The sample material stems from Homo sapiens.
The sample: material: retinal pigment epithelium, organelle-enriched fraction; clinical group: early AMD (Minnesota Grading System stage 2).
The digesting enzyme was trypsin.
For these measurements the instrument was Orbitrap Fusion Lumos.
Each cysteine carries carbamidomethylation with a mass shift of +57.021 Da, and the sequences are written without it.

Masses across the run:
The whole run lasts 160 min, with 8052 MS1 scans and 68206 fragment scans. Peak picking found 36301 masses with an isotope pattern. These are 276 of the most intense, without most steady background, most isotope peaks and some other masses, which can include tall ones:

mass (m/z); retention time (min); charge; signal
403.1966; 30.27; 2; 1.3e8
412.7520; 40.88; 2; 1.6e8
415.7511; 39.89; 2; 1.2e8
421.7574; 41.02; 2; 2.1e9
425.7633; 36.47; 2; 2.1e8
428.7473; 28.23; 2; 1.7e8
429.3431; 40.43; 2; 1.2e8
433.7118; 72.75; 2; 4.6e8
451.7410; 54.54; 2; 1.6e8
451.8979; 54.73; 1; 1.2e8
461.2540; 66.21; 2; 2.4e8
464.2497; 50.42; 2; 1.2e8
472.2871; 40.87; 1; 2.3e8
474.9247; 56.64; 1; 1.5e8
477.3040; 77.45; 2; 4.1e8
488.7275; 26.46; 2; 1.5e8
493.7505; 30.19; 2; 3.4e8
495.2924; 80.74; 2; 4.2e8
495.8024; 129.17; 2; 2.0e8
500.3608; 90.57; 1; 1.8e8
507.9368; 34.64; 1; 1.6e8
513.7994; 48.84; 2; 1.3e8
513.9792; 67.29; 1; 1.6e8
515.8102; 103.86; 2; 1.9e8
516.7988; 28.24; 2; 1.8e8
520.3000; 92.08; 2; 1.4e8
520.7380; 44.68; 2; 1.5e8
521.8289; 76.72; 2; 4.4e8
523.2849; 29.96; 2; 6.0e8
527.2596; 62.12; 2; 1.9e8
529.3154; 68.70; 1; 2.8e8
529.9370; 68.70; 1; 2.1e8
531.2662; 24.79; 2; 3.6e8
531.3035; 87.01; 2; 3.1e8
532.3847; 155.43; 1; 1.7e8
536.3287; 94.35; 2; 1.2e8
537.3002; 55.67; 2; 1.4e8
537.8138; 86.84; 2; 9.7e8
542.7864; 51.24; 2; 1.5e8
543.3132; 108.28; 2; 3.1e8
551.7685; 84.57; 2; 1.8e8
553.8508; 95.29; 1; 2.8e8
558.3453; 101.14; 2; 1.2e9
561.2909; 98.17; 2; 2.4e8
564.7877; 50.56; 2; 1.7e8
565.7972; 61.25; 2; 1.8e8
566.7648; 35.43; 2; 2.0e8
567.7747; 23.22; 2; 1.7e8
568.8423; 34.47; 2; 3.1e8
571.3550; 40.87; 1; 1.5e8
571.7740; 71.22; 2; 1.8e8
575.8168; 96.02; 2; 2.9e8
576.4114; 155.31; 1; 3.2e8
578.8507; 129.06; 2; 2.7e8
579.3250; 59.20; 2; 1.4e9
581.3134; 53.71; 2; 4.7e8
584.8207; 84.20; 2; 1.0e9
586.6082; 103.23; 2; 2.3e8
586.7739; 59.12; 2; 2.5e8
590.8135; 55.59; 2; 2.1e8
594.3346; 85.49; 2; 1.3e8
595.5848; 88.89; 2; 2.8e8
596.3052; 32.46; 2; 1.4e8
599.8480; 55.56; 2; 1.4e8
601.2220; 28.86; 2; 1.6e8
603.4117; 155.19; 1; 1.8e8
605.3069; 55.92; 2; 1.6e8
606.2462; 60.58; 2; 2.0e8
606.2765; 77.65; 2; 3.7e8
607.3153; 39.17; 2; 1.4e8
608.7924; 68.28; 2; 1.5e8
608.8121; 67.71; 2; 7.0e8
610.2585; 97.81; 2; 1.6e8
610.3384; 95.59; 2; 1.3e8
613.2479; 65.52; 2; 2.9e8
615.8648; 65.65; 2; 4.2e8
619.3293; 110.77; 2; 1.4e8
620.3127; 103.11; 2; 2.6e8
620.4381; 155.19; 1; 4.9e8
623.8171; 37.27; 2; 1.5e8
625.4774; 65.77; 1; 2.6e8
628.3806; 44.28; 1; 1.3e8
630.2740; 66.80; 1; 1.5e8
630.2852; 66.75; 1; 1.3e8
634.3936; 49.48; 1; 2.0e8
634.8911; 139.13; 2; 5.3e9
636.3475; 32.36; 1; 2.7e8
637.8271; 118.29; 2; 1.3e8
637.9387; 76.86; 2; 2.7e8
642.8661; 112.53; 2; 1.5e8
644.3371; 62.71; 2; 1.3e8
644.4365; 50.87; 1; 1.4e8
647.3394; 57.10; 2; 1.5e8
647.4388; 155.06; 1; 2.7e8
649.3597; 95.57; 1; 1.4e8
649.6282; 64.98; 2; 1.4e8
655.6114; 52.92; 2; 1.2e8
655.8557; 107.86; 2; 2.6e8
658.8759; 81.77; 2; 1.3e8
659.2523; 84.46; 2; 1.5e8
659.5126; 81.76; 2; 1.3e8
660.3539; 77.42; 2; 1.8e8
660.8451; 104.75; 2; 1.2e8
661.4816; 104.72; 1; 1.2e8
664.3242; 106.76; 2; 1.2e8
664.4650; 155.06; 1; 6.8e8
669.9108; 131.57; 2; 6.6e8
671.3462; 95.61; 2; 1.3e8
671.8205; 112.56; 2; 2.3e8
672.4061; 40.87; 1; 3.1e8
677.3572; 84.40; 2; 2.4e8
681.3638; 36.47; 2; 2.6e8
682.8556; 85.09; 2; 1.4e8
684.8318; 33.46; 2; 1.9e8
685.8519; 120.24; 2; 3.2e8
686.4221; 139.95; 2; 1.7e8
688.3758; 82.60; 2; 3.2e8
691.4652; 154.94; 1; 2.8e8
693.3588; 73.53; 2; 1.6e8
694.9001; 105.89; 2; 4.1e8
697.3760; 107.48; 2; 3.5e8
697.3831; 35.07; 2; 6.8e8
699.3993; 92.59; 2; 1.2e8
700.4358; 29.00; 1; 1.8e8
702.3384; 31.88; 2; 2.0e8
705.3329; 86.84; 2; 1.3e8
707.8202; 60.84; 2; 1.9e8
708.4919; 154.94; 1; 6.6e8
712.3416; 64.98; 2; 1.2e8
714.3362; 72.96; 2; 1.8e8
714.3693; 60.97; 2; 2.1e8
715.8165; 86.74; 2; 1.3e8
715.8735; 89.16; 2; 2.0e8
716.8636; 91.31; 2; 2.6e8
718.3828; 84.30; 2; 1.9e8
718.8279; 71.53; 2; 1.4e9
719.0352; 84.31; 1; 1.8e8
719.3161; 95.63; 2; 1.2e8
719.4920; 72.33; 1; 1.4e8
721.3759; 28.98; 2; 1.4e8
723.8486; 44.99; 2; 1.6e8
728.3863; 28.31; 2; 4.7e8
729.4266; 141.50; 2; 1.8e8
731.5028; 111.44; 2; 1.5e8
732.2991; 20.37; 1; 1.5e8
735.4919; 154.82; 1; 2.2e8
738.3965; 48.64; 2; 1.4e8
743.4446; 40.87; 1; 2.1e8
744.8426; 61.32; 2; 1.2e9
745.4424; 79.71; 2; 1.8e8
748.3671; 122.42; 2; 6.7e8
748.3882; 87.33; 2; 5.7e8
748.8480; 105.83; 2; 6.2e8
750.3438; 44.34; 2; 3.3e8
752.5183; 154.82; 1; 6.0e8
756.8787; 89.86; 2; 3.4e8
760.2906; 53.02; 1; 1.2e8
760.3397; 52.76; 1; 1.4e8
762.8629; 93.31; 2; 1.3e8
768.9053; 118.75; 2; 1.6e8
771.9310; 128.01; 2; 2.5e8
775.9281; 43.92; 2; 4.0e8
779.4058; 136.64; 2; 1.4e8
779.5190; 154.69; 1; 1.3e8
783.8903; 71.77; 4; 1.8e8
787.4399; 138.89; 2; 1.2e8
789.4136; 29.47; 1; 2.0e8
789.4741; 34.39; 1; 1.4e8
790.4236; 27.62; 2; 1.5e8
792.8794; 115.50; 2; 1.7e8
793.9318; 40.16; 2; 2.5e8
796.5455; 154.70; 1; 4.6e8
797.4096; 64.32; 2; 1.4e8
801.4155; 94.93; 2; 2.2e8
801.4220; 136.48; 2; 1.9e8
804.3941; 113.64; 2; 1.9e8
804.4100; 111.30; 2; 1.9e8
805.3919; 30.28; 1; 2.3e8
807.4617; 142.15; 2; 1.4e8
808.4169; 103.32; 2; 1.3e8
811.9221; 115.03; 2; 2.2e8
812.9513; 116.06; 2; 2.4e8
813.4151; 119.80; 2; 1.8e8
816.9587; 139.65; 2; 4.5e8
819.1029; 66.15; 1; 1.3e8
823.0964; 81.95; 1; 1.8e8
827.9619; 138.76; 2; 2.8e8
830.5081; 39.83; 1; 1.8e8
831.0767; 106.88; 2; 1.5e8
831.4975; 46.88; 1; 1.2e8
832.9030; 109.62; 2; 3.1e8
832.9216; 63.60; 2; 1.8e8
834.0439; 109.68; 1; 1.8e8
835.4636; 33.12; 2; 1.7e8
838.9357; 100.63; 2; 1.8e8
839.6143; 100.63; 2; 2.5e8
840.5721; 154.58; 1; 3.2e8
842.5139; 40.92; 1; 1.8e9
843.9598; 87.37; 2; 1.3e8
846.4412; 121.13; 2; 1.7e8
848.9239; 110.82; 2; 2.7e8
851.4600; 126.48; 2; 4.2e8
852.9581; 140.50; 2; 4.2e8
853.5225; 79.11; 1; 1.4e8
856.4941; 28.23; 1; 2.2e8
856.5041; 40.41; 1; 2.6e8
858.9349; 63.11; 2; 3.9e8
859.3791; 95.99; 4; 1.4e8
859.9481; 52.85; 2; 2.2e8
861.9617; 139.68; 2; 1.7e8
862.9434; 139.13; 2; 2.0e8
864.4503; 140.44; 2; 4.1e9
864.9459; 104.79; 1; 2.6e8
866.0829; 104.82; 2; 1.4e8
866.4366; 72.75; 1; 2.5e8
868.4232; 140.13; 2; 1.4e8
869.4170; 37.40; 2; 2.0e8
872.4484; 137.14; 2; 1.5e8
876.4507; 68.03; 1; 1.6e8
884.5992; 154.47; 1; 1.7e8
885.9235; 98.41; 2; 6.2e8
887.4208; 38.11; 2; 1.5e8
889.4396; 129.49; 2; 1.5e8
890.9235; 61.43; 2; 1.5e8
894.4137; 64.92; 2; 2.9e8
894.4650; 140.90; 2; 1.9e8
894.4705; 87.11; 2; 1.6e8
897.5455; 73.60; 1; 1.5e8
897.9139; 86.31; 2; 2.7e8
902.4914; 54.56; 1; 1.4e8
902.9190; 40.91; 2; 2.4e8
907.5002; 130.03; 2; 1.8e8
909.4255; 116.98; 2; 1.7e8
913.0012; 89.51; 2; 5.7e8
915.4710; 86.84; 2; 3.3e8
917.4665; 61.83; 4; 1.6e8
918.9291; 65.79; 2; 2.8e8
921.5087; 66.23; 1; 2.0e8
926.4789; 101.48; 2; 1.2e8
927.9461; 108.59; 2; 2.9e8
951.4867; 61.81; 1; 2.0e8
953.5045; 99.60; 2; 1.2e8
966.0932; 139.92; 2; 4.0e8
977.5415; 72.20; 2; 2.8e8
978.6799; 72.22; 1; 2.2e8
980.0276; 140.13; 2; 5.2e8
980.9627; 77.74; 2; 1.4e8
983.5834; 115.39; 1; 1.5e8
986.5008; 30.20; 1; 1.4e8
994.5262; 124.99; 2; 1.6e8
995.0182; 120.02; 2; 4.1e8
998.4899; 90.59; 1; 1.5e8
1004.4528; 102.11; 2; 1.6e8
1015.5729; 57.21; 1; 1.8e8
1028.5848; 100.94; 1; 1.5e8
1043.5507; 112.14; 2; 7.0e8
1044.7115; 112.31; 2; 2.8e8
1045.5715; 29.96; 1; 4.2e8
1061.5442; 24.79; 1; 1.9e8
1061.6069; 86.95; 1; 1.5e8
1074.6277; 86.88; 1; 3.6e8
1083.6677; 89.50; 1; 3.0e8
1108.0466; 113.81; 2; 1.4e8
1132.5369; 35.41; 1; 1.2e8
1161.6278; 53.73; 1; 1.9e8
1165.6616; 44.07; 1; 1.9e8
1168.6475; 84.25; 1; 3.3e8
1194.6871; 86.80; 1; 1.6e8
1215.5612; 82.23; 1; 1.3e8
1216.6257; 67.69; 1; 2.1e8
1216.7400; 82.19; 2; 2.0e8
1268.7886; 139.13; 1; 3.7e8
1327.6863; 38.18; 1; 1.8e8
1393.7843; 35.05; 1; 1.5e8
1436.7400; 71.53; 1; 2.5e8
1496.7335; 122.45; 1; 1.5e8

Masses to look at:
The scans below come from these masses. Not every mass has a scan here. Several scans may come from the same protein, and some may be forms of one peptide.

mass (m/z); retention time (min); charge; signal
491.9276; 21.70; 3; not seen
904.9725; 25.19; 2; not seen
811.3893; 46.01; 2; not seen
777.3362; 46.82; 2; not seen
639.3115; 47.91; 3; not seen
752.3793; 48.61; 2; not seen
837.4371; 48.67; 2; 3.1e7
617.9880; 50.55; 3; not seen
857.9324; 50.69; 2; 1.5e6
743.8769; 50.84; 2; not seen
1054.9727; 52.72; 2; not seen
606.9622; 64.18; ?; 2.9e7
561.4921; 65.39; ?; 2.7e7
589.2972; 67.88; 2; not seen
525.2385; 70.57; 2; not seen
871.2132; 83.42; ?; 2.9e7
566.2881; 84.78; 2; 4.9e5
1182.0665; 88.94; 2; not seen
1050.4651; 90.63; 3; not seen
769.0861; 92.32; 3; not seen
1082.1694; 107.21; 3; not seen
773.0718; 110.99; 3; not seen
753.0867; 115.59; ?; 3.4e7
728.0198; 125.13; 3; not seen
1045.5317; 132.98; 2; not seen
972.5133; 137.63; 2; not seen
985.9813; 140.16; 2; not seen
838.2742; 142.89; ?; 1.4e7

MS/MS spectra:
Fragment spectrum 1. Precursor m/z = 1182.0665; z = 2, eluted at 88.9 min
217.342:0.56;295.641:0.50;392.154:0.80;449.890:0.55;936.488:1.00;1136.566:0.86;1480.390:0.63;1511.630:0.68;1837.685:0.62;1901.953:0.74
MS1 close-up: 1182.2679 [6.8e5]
Labelled peaks: 936.488 [y7] | 1136.566 [y9] | 392.154 [b3]
Possible identities: {"NNYALNTTATYAEPYRPIQY": "60%"}

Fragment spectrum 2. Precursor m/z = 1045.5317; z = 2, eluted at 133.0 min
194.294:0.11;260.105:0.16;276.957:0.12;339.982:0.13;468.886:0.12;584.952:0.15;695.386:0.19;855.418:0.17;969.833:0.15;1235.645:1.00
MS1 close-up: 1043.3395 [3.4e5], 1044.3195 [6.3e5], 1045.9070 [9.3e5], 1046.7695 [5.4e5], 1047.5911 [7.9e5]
Labelled peaks: 695.386 [y5] | 1235.645 [y11] | 260.105 [b2] | 855.418 [b7]
Possible identities: {"MQIMTHLPGAISDMIYIR": "60%"}

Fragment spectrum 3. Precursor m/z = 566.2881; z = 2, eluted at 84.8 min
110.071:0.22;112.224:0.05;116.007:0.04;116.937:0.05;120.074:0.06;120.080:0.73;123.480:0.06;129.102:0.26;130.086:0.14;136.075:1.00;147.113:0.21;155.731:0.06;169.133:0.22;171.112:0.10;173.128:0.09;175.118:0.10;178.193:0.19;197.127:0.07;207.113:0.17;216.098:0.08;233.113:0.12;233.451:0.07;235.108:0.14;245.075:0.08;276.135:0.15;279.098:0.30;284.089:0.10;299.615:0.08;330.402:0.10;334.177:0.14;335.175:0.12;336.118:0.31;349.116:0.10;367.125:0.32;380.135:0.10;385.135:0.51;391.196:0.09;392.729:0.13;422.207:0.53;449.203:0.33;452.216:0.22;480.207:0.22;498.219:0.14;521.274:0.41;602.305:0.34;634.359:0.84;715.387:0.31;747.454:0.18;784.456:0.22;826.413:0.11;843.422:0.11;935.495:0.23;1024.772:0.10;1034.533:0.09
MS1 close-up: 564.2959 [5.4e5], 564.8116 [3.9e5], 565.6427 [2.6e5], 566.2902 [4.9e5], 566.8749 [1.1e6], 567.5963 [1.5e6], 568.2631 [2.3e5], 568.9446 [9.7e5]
Labelled peaks: 147.113 [y1] | 335.175 [y3] | 422.207 [y4] | 521.274 [y5] | 634.359 [y6] | 284.089 [b3] | 385.135 [b4] | 498.219 [b5] | 129.102 [y1-H2O] | 130.086 [y1-NH3] | 367.125 [b4-H2O] | 480.207 [b5-H2O]
Possible identities: {"[Gln->pyro-Glu]-QGDTILVSGMK": "99%"}

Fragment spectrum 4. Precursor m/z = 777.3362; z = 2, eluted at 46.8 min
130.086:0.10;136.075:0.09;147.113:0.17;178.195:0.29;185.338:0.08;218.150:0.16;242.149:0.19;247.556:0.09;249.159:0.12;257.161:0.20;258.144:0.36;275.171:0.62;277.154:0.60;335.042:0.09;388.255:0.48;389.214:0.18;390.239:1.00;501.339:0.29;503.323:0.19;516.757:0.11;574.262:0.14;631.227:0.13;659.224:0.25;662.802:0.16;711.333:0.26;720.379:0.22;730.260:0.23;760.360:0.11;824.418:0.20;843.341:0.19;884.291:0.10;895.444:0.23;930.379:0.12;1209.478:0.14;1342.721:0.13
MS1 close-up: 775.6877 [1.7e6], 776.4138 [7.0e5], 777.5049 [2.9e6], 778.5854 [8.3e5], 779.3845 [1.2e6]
Labelled peaks: 147.113 [y1] | 218.150 [y2] | 711.333 [y6] | 824.418 [y7] | 895.444 [y8] | 516.757 [y9 2+] | 659.224 [b5] | 730.260 [b6] | 843.341 [b7] | 930.379 [b8] | 130.086 [y1-NH3] | 631.227 [a5] | 136.075 [imm Y]
Possible identities: {"CYTN[Ammonia-loss]HALSYDQAK": "70%"}

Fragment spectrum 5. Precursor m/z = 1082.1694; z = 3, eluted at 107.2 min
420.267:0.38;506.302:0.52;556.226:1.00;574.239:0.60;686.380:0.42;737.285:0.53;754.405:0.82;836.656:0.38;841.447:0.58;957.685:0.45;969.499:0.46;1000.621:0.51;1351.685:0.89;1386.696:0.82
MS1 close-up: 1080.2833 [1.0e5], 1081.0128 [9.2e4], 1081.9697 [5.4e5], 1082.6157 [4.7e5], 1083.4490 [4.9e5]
Labelled peaks: 754.405 [y7] | 841.447 [y8] | 969.499 [y10] | 1351.685 [y14] | 574.239 [b5] | 737.285 [b6] | 556.226 [b5-H2O]
Possible identities: {"[Acetyl]-VDSTEYEVASQPEVETSPLGDGASPGPEQVK": "60%"}

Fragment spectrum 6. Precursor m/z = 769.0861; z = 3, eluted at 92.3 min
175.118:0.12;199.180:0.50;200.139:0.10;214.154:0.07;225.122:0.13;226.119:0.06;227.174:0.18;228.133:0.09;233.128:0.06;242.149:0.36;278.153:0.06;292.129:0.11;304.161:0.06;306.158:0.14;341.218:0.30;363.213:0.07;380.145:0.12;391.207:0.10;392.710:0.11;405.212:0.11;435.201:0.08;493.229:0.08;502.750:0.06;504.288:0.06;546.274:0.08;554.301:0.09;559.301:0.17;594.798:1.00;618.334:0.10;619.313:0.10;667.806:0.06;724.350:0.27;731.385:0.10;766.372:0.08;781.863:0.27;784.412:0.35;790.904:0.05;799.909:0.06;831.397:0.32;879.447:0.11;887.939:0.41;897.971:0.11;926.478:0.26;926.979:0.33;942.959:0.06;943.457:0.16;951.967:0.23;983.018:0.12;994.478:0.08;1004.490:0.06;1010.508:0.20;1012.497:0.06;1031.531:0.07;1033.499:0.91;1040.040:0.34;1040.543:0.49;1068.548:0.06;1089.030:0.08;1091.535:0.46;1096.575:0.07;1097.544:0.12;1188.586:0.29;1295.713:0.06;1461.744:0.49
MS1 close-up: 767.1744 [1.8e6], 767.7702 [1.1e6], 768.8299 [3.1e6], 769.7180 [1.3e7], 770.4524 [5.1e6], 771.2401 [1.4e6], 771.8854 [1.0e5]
Labelled peaks: 175.118 [y1] | 559.301 [y5] | 784.412 [y7] | 392.710 [y7 2+] | 1010.508 [y9] | 1097.544 [y10] | 1461.744 [y14] | 731.385 [y14 2+] | 799.909 [y15 2+] | 897.971 [y17 2+] | 926.478 [y18 2+] | 983.018 [y19 2+] | 1040.040 [y20 2+] | 1096.575 [y21 2+] | 227.174 [b2] | 341.218 [b3] | 790.904 [y15-H2O 2+] | 1031.531 [y20-NH3 2+] | 199.180 [a2] | 391.207 [int. GPVH] | 926.979 [y18 2+ isotope] | 1040.543 [y20 2+ isotope]
Possible identities: {"IINLGPVHPGPLSPEPQPMGVR": "99%"}
Probably mixed in: GEYPPDLFSVEER, charge 2, m/z 769.36; its peaks: 304.161 [y2] | 766.372 [y6] | 994.478 [y8] | 1091.535 [y9] | 1188.586 [y10]

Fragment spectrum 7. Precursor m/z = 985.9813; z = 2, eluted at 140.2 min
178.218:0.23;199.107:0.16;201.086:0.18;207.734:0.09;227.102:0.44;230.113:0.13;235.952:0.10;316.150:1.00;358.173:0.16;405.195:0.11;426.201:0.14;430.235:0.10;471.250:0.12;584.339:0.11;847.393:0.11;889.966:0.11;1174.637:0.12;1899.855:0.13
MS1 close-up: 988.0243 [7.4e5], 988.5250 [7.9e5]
Labelled peaks: 316.150 [y3] | 230.113 [b2] | 358.173 [b3] | 471.250 [b4] | 584.339 [b5] | 201.086 [y2-H2O] | 426.201 [y4-H2O] | 199.107 [int. PE-CO] | 227.102 [int. PE]
Possible identities: {"TQQLLNPVDWNFAQPEA": "90%"}

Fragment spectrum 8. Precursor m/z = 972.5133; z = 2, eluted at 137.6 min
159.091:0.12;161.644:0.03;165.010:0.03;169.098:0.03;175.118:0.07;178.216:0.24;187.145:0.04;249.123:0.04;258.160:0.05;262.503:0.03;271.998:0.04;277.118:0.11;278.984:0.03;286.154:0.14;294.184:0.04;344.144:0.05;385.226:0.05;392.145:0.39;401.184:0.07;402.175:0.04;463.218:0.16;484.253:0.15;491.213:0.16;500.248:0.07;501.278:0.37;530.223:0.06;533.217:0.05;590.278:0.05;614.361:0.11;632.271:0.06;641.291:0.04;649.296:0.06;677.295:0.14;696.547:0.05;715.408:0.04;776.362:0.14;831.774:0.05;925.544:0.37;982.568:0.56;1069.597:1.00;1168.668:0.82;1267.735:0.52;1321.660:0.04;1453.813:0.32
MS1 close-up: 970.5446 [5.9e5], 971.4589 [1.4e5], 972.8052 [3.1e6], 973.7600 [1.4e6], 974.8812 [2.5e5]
Labelled peaks: 175.118 [y1] | 501.278 [y4] | 614.361 [y5] | 715.408 [y6] | 925.544 [y8] | 982.568 [y9] | 1069.597 [y10] | 1168.668 [y11] | 1267.735 [y12] | 1453.813 [y13] | 277.118 [b2] | 392.145 [b3] | 491.213 [b4] | 677.295 [b5] | 776.362 [b6] | 484.253 [y4-NH3] | 249.123 [a2] | 463.218 [a4] | 649.296 [a5] | 258.160 [int. VW-CO] | 286.154 [int. VW] | 344.144 [int. EDV] | 401.184 [int. DVW] | 500.248 [int. DVWV] | 530.223 [int. EDVW] | 159.091 [imm W]
Possible identities: {"FEDVWVVSGPLTLPQTR": "99%"}

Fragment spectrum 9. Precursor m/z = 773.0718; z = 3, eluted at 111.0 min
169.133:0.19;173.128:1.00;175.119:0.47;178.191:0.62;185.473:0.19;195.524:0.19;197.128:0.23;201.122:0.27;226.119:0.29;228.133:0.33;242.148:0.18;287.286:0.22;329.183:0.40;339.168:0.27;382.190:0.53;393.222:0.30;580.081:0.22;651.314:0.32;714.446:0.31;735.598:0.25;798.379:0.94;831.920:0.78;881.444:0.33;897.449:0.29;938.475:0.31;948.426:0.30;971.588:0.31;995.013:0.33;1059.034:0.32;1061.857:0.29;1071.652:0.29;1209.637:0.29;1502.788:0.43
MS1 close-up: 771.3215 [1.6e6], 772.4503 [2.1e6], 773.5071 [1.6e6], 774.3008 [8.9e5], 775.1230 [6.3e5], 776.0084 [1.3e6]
Labelled peaks: 175.119 [y1] | 714.446 [y6] | 971.588 [y8] | 1502.788 [y13] | 831.920 [y14 2+] | 881.444 [y15 2+] | 938.475 [y16 2+] | 995.013 [y17 2+] | 1059.034 [y18 2+] | 201.122 [b2] | 329.183 [b3] | 798.379 [b7-NH3] | 173.128 [a2] | 228.133 [int. VQ] | 242.148 [int. QL]
Possible identities: {"TVQLNVCSSEEVEKVVEIVR": "90%"}

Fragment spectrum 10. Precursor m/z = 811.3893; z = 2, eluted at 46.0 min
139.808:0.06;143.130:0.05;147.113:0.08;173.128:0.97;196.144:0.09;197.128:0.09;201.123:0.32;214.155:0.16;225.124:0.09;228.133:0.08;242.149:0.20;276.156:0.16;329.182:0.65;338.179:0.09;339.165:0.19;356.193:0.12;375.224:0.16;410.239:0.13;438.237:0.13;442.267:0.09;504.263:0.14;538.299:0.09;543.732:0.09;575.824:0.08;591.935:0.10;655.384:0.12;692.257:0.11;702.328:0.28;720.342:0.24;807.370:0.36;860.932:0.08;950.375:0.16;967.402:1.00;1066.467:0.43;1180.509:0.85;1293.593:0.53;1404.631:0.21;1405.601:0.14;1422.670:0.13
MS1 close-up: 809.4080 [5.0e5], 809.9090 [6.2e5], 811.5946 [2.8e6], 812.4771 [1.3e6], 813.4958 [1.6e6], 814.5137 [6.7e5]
Against scan 9, this peptide measures about 695.43 Da lighter. Shared peaks include that scan's b2 and b3. Moved by the same mass: scan 9's y8 to 276.156 (y2 here), y13 to 807.370 (y7 here).
Labelled peaks: 147.113 [y1] | 276.156 [y2] | 375.224 [y3] | 504.263 [y4] | 720.342 [y6] | 807.370 [y7] | 967.402 [y8] | 1066.467 [y9] | 1180.509 [y10] | 1293.593 [y11] | 201.123 [b2] | 329.182 [b3] | 442.267 [b4] | 655.384 [b6] | 702.328 [y6-H2O] | 950.375 [y8-NH3] | 1404.631 [y12-NH3] | 538.299 [b5-H2O] | 173.128 [a2] | 214.155 [int. QL-CO] | 228.133 [int. VQ] | 242.149 [int. QL] | 356.193 [int. QLN]
Possible identities: {"TVQLNVCSSEEVEK": "99%"}

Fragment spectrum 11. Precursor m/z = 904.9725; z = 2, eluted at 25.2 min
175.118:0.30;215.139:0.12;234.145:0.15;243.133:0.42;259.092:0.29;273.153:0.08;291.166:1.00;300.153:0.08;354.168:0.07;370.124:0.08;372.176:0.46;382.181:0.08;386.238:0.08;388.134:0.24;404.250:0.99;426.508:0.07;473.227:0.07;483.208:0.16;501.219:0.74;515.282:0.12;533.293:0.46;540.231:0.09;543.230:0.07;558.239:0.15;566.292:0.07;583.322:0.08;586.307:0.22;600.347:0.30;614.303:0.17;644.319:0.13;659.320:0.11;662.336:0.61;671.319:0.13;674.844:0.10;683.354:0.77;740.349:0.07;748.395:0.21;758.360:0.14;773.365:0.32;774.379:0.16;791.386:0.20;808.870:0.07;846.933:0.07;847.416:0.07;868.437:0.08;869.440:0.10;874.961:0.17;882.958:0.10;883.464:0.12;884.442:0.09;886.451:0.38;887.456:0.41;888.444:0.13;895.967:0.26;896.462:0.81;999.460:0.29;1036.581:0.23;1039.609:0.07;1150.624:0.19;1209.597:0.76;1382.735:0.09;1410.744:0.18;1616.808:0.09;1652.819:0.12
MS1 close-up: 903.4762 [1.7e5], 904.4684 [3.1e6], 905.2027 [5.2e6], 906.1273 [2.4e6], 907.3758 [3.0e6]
Labelled peaks: nothing assigned
Possible identities: unidentified

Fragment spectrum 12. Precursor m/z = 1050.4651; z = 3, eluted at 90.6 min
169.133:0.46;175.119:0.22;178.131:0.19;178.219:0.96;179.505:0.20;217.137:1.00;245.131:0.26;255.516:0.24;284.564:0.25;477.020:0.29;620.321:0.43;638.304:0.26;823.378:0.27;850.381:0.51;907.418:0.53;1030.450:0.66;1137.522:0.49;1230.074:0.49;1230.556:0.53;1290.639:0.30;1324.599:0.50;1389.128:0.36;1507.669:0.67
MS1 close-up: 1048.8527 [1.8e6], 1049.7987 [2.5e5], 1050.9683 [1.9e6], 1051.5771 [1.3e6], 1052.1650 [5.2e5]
Labelled peaks: 175.119 [y1] | 620.321 [y5] | 850.381 [y7] | 1290.639 [y11] | 1507.669 [y13] | 1030.450 [y18 2+] | 1137.522 [y20 2+] | 1230.074 [y22 2+] | 245.131 [b2] | 217.137 [a2]
Possible identities: {"IMEEGMGQTISCPAHGCDILVDDNTVMR": "90%"}

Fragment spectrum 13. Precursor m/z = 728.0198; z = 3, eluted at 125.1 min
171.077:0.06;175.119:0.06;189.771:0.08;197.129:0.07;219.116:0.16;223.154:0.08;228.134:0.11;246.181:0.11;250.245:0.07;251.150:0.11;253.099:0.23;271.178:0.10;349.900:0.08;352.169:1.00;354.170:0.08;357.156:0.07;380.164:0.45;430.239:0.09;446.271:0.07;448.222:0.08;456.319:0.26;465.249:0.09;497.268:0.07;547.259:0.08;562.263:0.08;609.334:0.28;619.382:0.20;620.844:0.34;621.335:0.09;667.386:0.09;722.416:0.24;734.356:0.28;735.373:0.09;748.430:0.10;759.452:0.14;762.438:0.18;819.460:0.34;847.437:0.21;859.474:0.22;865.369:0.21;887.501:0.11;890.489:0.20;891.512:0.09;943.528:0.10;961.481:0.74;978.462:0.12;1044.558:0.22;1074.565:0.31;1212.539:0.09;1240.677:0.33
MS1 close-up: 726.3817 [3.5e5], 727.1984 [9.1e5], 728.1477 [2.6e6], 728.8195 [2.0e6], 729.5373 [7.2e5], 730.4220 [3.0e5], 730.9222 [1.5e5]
Labelled peaks: 246.181 [y2] | 456.319 [y4] | 619.382 [y5] | 748.430 [y6] | 819.460 [y7] | 890.489 [y8]
Possible identities: {"GCDALNSSLTCLAAEYPIVK": "90%"}

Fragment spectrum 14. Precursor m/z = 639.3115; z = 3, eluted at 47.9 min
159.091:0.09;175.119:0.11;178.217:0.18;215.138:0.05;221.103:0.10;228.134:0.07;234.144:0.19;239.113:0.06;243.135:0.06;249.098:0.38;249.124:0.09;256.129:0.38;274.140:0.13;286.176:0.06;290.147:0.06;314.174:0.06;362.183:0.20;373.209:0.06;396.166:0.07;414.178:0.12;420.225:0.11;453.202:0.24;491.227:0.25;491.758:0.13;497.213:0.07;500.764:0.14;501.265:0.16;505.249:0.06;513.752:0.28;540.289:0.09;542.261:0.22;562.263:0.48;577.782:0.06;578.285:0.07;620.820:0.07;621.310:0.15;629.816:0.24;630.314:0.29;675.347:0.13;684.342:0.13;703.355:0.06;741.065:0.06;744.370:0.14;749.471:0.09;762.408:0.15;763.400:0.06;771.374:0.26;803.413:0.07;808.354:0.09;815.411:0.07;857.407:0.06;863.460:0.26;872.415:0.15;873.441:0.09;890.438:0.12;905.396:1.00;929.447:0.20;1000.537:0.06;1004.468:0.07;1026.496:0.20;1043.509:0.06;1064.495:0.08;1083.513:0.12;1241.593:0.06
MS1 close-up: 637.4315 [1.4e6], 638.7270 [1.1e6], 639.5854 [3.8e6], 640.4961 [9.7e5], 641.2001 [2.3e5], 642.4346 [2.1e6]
Labelled peaks: 175.119 [y1] | 290.147 [y2] | 540.289 [y4] | 684.342 [y6] | 771.374 [y7] | 872.415 [y8] | 929.447 [y9] | 1026.496 [y10] | 513.752 [y10 2+] | 1083.513 [y11] | 542.261 [y11 2+] | 577.782 [y12 2+] | 1241.593 [y13] | 249.098 [b2] | 362.183 [b3] | 491.227 [b4] | 562.263 [b5] | 675.347 [b6] | 890.438 [b9] | 744.370 [b7-H2O] | 815.411 [b8-H2O] | 221.103 [a2] | 215.138 [int. LE-CO] | 243.135 [int. LE] | 256.129 [int. PGT] | 314.174 [int. LEA] | 578.285 [y12 2+ isotope]
Possible identities: {"[Gln->pyro-Glu]-QHLEALSAGPGTSGSHLDR": "99%"}

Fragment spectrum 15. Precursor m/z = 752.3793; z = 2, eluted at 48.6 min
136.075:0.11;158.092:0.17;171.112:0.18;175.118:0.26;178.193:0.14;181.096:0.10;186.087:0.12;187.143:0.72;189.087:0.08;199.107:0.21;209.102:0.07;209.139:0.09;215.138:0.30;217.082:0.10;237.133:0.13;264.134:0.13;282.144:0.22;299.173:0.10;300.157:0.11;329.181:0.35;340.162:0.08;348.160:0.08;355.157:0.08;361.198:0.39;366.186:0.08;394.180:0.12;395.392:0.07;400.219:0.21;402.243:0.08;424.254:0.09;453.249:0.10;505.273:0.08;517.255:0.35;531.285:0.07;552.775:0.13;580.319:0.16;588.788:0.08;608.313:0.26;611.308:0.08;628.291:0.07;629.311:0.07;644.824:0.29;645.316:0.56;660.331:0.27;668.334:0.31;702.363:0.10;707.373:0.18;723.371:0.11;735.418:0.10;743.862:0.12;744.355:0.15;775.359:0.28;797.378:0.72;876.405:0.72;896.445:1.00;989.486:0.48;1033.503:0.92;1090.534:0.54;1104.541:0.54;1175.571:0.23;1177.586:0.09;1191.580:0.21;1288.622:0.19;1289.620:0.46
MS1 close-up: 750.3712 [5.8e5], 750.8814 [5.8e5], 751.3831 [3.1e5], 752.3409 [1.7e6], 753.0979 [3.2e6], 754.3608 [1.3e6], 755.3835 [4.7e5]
Labelled peaks: 175.118 [y1] | 505.273 [y5] | 668.334 [y6] | 797.378 [y7] | 896.445 [y8] | 1033.503 [y9] | 517.255 [y9 2+] | 1104.541 [y10] | 552.775 [y10 2+] | 1175.571 [y11] | 1289.620 [y12] | 645.316 [y12 2+] | 215.138 [b2] | 329.181 [b3] | 400.219 [b4] | 608.313 [b6] | 158.092 [y1-NH3] | 453.249 [b5-H2O] | 187.143 [a2] | 580.319 [a6] | 743.862 [p-NH3 2+] | 186.087 [int. NA] | 189.087 [int. ST] | 209.102 [int. AH] | 209.139 [int. HV-CO] | 237.133 [int. HV] | 299.173 [int. INA] | 394.180 [int. NAAH] | 136.075 [imm Y]
Possible identities: {"TINAAHVEYSTAAR": "99%"}

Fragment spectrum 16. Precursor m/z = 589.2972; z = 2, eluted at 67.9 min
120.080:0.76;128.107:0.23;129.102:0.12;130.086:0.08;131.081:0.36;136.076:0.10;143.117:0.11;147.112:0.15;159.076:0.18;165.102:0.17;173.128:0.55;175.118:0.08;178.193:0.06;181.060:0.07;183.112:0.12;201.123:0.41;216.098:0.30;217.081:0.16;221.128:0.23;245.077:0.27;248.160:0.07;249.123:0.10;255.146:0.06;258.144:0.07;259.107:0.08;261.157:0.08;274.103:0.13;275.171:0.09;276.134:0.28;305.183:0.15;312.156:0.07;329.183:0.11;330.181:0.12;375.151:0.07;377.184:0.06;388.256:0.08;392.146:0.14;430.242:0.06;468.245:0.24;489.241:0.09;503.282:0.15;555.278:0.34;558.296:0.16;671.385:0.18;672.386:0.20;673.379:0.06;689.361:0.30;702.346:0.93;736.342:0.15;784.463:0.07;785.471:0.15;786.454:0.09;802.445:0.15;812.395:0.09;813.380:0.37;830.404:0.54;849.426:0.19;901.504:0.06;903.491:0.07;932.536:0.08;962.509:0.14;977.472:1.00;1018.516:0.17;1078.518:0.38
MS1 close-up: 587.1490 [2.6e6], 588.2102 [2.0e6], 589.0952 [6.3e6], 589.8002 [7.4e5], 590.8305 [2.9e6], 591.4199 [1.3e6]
Labelled peaks: 147.112 [y1] | 248.160 [y2] | 305.183 [y3] | 468.245 [y4] | 555.278 [y5] | 702.346 [y6] | 830.404 [y7] | 977.472 [y8] | 489.241 [y8 2+] | 1078.518 [y9] | 201.123 [b2] | 129.102 [y1-H2O] | 130.086 [y1-NH3] | 812.395 [y7-H2O] | 813.380 [y7-NH3] | 183.112 [b2-H2O] | 330.181 [b3-H2O] | 173.128 [a2] | 221.128 [int. TF-CO] | 249.123 [int. TF] | 276.134 [int. FQ] | 377.184 [int. TFQ] | 120.080 [imm F] | 136.076 [imm Y]
Possible identities: {"VTFQFSYGTK": "99%"}
Probably mixed in: SADTLWDIQK, charge 2, m/z 588.80; its peaks: 159.076 [b2] | 274.103 [b3] | 275.171 [y2] | 375.151 [b4] | 388.256 [y3] | 503.282 [y4] | 689.361 [y5] | 802.445 [y6] | 903.491 [y7] | 1018.516 [y8]

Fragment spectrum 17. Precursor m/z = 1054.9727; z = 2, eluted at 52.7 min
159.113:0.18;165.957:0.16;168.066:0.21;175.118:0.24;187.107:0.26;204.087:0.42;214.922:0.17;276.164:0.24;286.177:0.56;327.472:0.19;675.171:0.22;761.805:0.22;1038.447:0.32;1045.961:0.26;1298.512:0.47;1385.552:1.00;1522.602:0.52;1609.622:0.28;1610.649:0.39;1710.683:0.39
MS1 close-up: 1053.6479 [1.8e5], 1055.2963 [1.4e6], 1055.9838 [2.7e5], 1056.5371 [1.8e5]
Labelled peaks: 175.118 [y1] | 276.164 [y2] | 1038.447 [y8] | 1298.512 [y10] | 1385.552 [y11] | 1522.602 [y12] | 761.805 [y12 2+] | 1609.622 [y13] | 1710.683 [y14] | 187.107 [b2] | 286.177 [b3] | 159.113 [a2] | 1045.961 [p-H2O 2+]
Possible identities: {"SVVLTSHSMEECEALCTR": "99%"}

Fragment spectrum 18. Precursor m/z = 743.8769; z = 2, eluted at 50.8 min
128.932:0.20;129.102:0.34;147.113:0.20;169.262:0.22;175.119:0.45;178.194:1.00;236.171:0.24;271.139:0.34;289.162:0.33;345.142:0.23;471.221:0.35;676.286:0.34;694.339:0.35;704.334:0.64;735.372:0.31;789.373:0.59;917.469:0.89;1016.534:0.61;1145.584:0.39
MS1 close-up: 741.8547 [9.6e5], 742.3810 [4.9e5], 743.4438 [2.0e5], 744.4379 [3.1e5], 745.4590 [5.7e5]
Labelled peaks: 175.119 [y1] | 289.162 [y2] | 676.286 [y5] | 789.373 [y6] | 917.469 [y7] | 1016.534 [y8] | 1145.584 [y9] | 694.339 [y12 2+] | 271.139 [b3] | 471.221 [b5] | 129.102 [a2] | 735.372 [p-NH3 2+]
Possible identities: {"VGNAEVKLEEENR": "99%"}

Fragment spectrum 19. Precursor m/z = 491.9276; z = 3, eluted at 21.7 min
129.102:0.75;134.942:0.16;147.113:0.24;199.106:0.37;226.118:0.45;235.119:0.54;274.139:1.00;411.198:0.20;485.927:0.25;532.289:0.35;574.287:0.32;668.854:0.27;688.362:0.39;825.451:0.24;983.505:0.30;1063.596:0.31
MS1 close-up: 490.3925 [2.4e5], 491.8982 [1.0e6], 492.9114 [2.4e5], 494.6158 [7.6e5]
Labelled peaks: 274.139 [y3] | 411.198 [y4] | 983.505 [y10] | 668.854 [y13 2+] | 235.119 [b2] | 532.289 [b10 2+] | 485.927 [p-H2O 3+] | 199.106 [int. PT] | 226.118 [int. PQ]
Possible identities: {"HPQKPAPHAVHPTG": "90%"}

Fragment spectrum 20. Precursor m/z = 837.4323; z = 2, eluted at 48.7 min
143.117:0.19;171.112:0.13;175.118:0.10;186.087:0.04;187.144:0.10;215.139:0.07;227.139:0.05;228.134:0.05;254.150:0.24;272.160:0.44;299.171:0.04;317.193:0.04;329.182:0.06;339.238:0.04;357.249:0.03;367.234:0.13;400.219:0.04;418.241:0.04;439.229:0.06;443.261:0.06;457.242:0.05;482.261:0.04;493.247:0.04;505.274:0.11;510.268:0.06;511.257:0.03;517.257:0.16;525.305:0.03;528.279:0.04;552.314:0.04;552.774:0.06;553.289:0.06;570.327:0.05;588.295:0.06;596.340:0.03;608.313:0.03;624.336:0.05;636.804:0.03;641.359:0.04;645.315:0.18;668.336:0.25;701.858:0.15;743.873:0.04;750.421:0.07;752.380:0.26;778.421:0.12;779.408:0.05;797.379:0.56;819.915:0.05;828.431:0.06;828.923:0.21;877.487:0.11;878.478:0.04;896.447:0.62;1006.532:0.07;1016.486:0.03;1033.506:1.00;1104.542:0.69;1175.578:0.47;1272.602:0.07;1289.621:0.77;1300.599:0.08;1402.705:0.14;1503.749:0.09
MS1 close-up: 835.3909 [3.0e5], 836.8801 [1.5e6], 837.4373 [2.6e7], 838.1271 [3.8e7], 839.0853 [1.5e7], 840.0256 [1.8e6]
Against scan 15, this peptide measures about 170.11 Da heavier. Recurring here: that scan's y8, y9, y9 2+, y10, y10 2+, y11, y12 and y12 2+. Moved by the same mass: scan 15's b4 to 570.327 (b6 here), b6 to 778.421 (b8 here).
Labelled peaks: 175.118 [y1] | 317.193 [y3] | 418.241 [y4] | 505.274 [y5] | 668.336 [y6] | 797.379 [y7] | 896.447 [y8] | 1033.506 [y9] | 517.257 [y9 2+] | 1104.542 [y10] | 552.774 [y10 2+] | 1175.578 [y11] | 588.295 [y11 2+] | 1289.621 [y12] | 645.315 [y12 2+] | 1402.705 [y13] | 701.858 [y13 2+] | 1503.749 [y14] | 752.380 [y14 2+] | 171.112 [b2] | 272.160 [b3] | 570.327 [b6] | 641.359 [b7] | 778.421 [b8] | 877.487 [b9] | 1006.532 [b10] | 1016.486 [y9-NH3] | 1272.602 [y12-NH3] | 636.804 [y12-NH3 2+] | 743.873 [y14-NH3 2+] | 254.150 [b3-H2O] | 367.234 [b4-H2O] | 482.261 [b5-NH3] | 552.314 [b6-H2O] | 624.336 [b7-NH3] | 143.117 [a2] | 750.421 [a8] | 828.431 [p-H2O 2+] | 828.923 [p-NH3 2+] | 186.087 [int. NA] | 187.144 [int. IT-CO] | 215.139 [int. IT] | 228.134 [int. IN] | 299.171 [int. INA] | 329.182 [int. TIN] | 400.219 [int. TINA]
Possible identities: {"GITINAAHVEYSTAAR": "99%"}

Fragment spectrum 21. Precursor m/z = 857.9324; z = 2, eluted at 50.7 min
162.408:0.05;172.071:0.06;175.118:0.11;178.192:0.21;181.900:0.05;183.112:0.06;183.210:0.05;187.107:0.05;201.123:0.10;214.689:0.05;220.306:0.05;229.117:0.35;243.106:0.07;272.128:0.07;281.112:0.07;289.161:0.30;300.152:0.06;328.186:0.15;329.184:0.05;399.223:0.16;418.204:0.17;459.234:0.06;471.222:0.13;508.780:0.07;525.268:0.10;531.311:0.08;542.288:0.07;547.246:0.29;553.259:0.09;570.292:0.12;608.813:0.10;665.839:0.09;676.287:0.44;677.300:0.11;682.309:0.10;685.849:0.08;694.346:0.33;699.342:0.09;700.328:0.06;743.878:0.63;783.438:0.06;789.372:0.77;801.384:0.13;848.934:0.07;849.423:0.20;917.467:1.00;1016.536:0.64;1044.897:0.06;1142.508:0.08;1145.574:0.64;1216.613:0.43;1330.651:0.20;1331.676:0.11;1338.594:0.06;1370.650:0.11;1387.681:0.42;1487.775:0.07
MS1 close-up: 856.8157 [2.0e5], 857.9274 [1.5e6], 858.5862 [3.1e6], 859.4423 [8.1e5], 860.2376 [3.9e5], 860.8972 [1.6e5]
Relative to scan 18, this peptide measures about 228.11 Da heavier. Shared peaks include that scan's y1, y2, y5, y6, y7, y8, y9 and y12 2+.
Labelled peaks: 175.118 [y1] | 289.161 [y2] | 418.204 [y3] | 547.246 [y4] | 676.287 [y5] | 789.372 [y6] | 917.467 [y7] | 459.234 [y7 2+] | 1016.536 [y8] | 508.780 [y8 2+] | 1145.574 [y9] | 1216.613 [y10] | 608.813 [y10 2+] | 1330.651 [y11] | 665.839 [y11 2+] | 1387.681 [y12] | 694.346 [y12 2+] | 743.878 [y13 2+] | 801.384 [y14 2+] | 229.117 [b2] | 328.186 [b3] | 570.292 [b6] | 1370.650 [y12-NH3] | 553.259 [b6-NH3] | 682.309 [b7-NH3] | 201.123 [a2] | 848.934 [p-H2O 2+] | 849.423 [p-NH3 2+] | 172.071 [int. GN] | 243.106 [int. GNA]
Possible identities: {"LDVGNAEVKLEEENR": "99%"}

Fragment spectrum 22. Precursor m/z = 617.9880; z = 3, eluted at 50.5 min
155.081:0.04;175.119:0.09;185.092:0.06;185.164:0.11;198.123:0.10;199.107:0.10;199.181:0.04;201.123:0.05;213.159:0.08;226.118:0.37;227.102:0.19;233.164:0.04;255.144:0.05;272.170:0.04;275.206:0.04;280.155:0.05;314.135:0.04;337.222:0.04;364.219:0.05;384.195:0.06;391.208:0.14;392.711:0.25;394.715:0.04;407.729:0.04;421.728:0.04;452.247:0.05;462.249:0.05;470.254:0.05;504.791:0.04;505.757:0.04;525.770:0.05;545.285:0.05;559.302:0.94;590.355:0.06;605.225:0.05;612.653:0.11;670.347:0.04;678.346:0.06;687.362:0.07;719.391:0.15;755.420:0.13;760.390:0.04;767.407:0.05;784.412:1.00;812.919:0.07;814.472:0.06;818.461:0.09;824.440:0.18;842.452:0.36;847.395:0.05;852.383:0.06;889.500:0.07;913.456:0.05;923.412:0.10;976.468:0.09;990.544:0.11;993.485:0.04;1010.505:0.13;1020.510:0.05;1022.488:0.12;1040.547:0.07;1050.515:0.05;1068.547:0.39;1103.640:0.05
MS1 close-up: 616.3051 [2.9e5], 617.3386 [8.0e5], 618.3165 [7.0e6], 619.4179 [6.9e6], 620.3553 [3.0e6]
Compared with scan 6, this peptide measures about 453.29 Da lighter. The peaks in common include that scan's y1, y5, y7, y7 2+ and y9.
Labelled peaks: 175.119 [y1] | 462.249 [y4] | 559.302 [y5] | 280.155 [y5 2+] | 687.362 [y6] | 784.412 [y7] | 392.711 [y7 2+] | 913.456 [y8] | 1010.505 [y9] | 505.757 [y9 2+] | 155.081 [b2] | 391.208 [b4] | 545.285 [b6] | 755.420 [b8] | 842.452 [b9] | 421.728 [b9 2+] | 470.254 [b10 2+] | 1068.547 [b11] | 384.195 [y7-NH3 2+] | 993.485 [y9-NH3] | 824.440 [b9-H2O] | 525.770 [b11-H2O 2+] | 1040.547 [a11] | 185.092 [int. SP] | 198.123 [int. PQ-CO] | 199.107 [int. PE-CO] | 201.123 [int. LS] | 226.118 [int. PQ] | 227.102 [int. PE] | 314.135 [int. SPE] | 452.247 [int. PGPLS]
Possible identities: {"GPVHPGPLSPEPQPMGVR": "99%"}

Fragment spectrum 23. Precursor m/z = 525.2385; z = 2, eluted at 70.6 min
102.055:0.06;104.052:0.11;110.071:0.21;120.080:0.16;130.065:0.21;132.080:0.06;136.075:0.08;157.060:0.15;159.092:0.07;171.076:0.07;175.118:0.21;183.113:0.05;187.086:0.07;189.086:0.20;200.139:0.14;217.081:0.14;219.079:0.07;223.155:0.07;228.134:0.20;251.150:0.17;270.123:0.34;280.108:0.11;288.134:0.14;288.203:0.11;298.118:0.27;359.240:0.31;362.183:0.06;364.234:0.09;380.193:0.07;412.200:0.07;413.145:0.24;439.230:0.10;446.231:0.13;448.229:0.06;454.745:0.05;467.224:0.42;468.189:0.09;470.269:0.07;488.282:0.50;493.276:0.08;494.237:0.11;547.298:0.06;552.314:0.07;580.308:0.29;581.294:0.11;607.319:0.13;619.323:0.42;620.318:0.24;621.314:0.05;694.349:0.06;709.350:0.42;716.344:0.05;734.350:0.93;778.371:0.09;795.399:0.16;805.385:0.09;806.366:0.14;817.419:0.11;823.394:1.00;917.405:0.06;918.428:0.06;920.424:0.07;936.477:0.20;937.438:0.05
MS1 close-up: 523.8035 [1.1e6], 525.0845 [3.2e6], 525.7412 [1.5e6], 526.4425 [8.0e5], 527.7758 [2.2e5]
Labelled peaks: 175.118 [y1] | 288.203 [y2] | 359.240 [y3] | 488.282 [y4] | 619.323 [y5] | 734.350 [y6] | 920.424 [y7] | 470.269 [y4-H2O] | 716.344 [y6-H2O] | 298.118 [b2-H2O] | 413.145 [b3-H2O] | 102.055 [a1] | 288.134 [a2] | 104.052 [imm M] | 159.092 [imm W]
Possible identities: {"EWDMEALR": "99%"}

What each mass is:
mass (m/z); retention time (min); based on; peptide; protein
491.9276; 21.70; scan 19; HPQKPAPHAVHPTG; SLC66A2
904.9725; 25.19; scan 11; not assigned; -
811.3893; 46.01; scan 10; TVQLNVCSSEEVEK; BDH1
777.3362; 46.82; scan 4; CYTN[Ammonia-loss]HALSYDQAK (uncertain); EXOG, if the peptide is right
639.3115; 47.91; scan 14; [Gln->pyro-Glu]-QHLEALSAGPGTSGSHLDR; ABCA2
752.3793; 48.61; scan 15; TINAAHVEYSTAAR; TUFM
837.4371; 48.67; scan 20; GITINAAHVEYSTAAR; TUFM
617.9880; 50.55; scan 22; GPVHPGPLSPEPQPMGVR; PIP4P1
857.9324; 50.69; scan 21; LDVGNAEVKLEEENR; BCAP31
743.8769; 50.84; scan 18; VGNAEVKLEEENR; BCAP31
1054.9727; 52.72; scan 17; SVVLTSHSMEECEALCTR; ABCA2 (or a close relative)
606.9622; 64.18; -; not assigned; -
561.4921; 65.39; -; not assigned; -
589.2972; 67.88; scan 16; VTFQFSYGTK; SAMM50
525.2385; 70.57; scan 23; EWDMEALR; CKAP4
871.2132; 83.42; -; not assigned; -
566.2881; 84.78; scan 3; [Gln->pyro-Glu]-QGDTILVSGMK; NUP210
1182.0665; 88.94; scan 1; NNYALNTTATYAEPYRPIQY (uncertain); PKP4, if the peptide is right
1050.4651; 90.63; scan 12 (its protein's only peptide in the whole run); IMEEGMGQTISCPAHGCDILVDDNTVMR; ARIH1 (rests on one peptide)
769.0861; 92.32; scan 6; IINLGPVHPGPLSPEPQPMGVR; PIP4P1
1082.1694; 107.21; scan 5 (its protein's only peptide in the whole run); [Acetyl]-VDSTEYEVASQPEVETSPLGDGASPGPEQVK (uncertain); SLC7A7, if the peptide is right (rests on one peptide)
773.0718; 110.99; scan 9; TVQLNVCSSEEVEKVVEIVR; BDH1
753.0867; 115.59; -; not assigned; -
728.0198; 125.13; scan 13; GCDALNSSLTCLAAEYPIVK; PDC
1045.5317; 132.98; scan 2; MQIMTHLPGAISDMIYIR (uncertain); BDH1, if the peptide is right
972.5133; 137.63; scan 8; FEDVWVVSGPLTLPQTR; EXOG
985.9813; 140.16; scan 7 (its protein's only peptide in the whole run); TQQLLNPVDWNFAQPEA; CLN8 (rests on one peptide)
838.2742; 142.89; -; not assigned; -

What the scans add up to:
- Scans 6 and 22: 2 peptides of Type 1 phosphatidylinositol 4,5-bisphosphate 4-phosphatase (PIP4P1, Q86T03). These scans cover residues 150-171 of its 277 residues.
- Scans 9 and 10: 2 peptides of D-beta-hydroxybutyrate dehydrogenase, mitochondrial (BDH1, Q02338). These scans cover residues 109-128 of its 343 residues. Scan 2 may belong here too.
- Scans 14 and 17: 2 peptides of ATP-binding cassette sub-family A member 2 (ABCA2, Q9BZC7). These scans cover residues 125-143 and 2237-2254 of its 2435 residues. 1 of the peptides could also come from a close relative.
- Scans 15 and 20: 2 peptides of Elongation factor Tu, mitochondrial (TUFM, P49411). These scans cover residues 108-123 of its 455 residues.
- Scans 18 and 21: 2 peptides of B-cell receptor-associated protein 31 (BCAP31, P51572). These scans cover residues 168-182 of its 246 residues.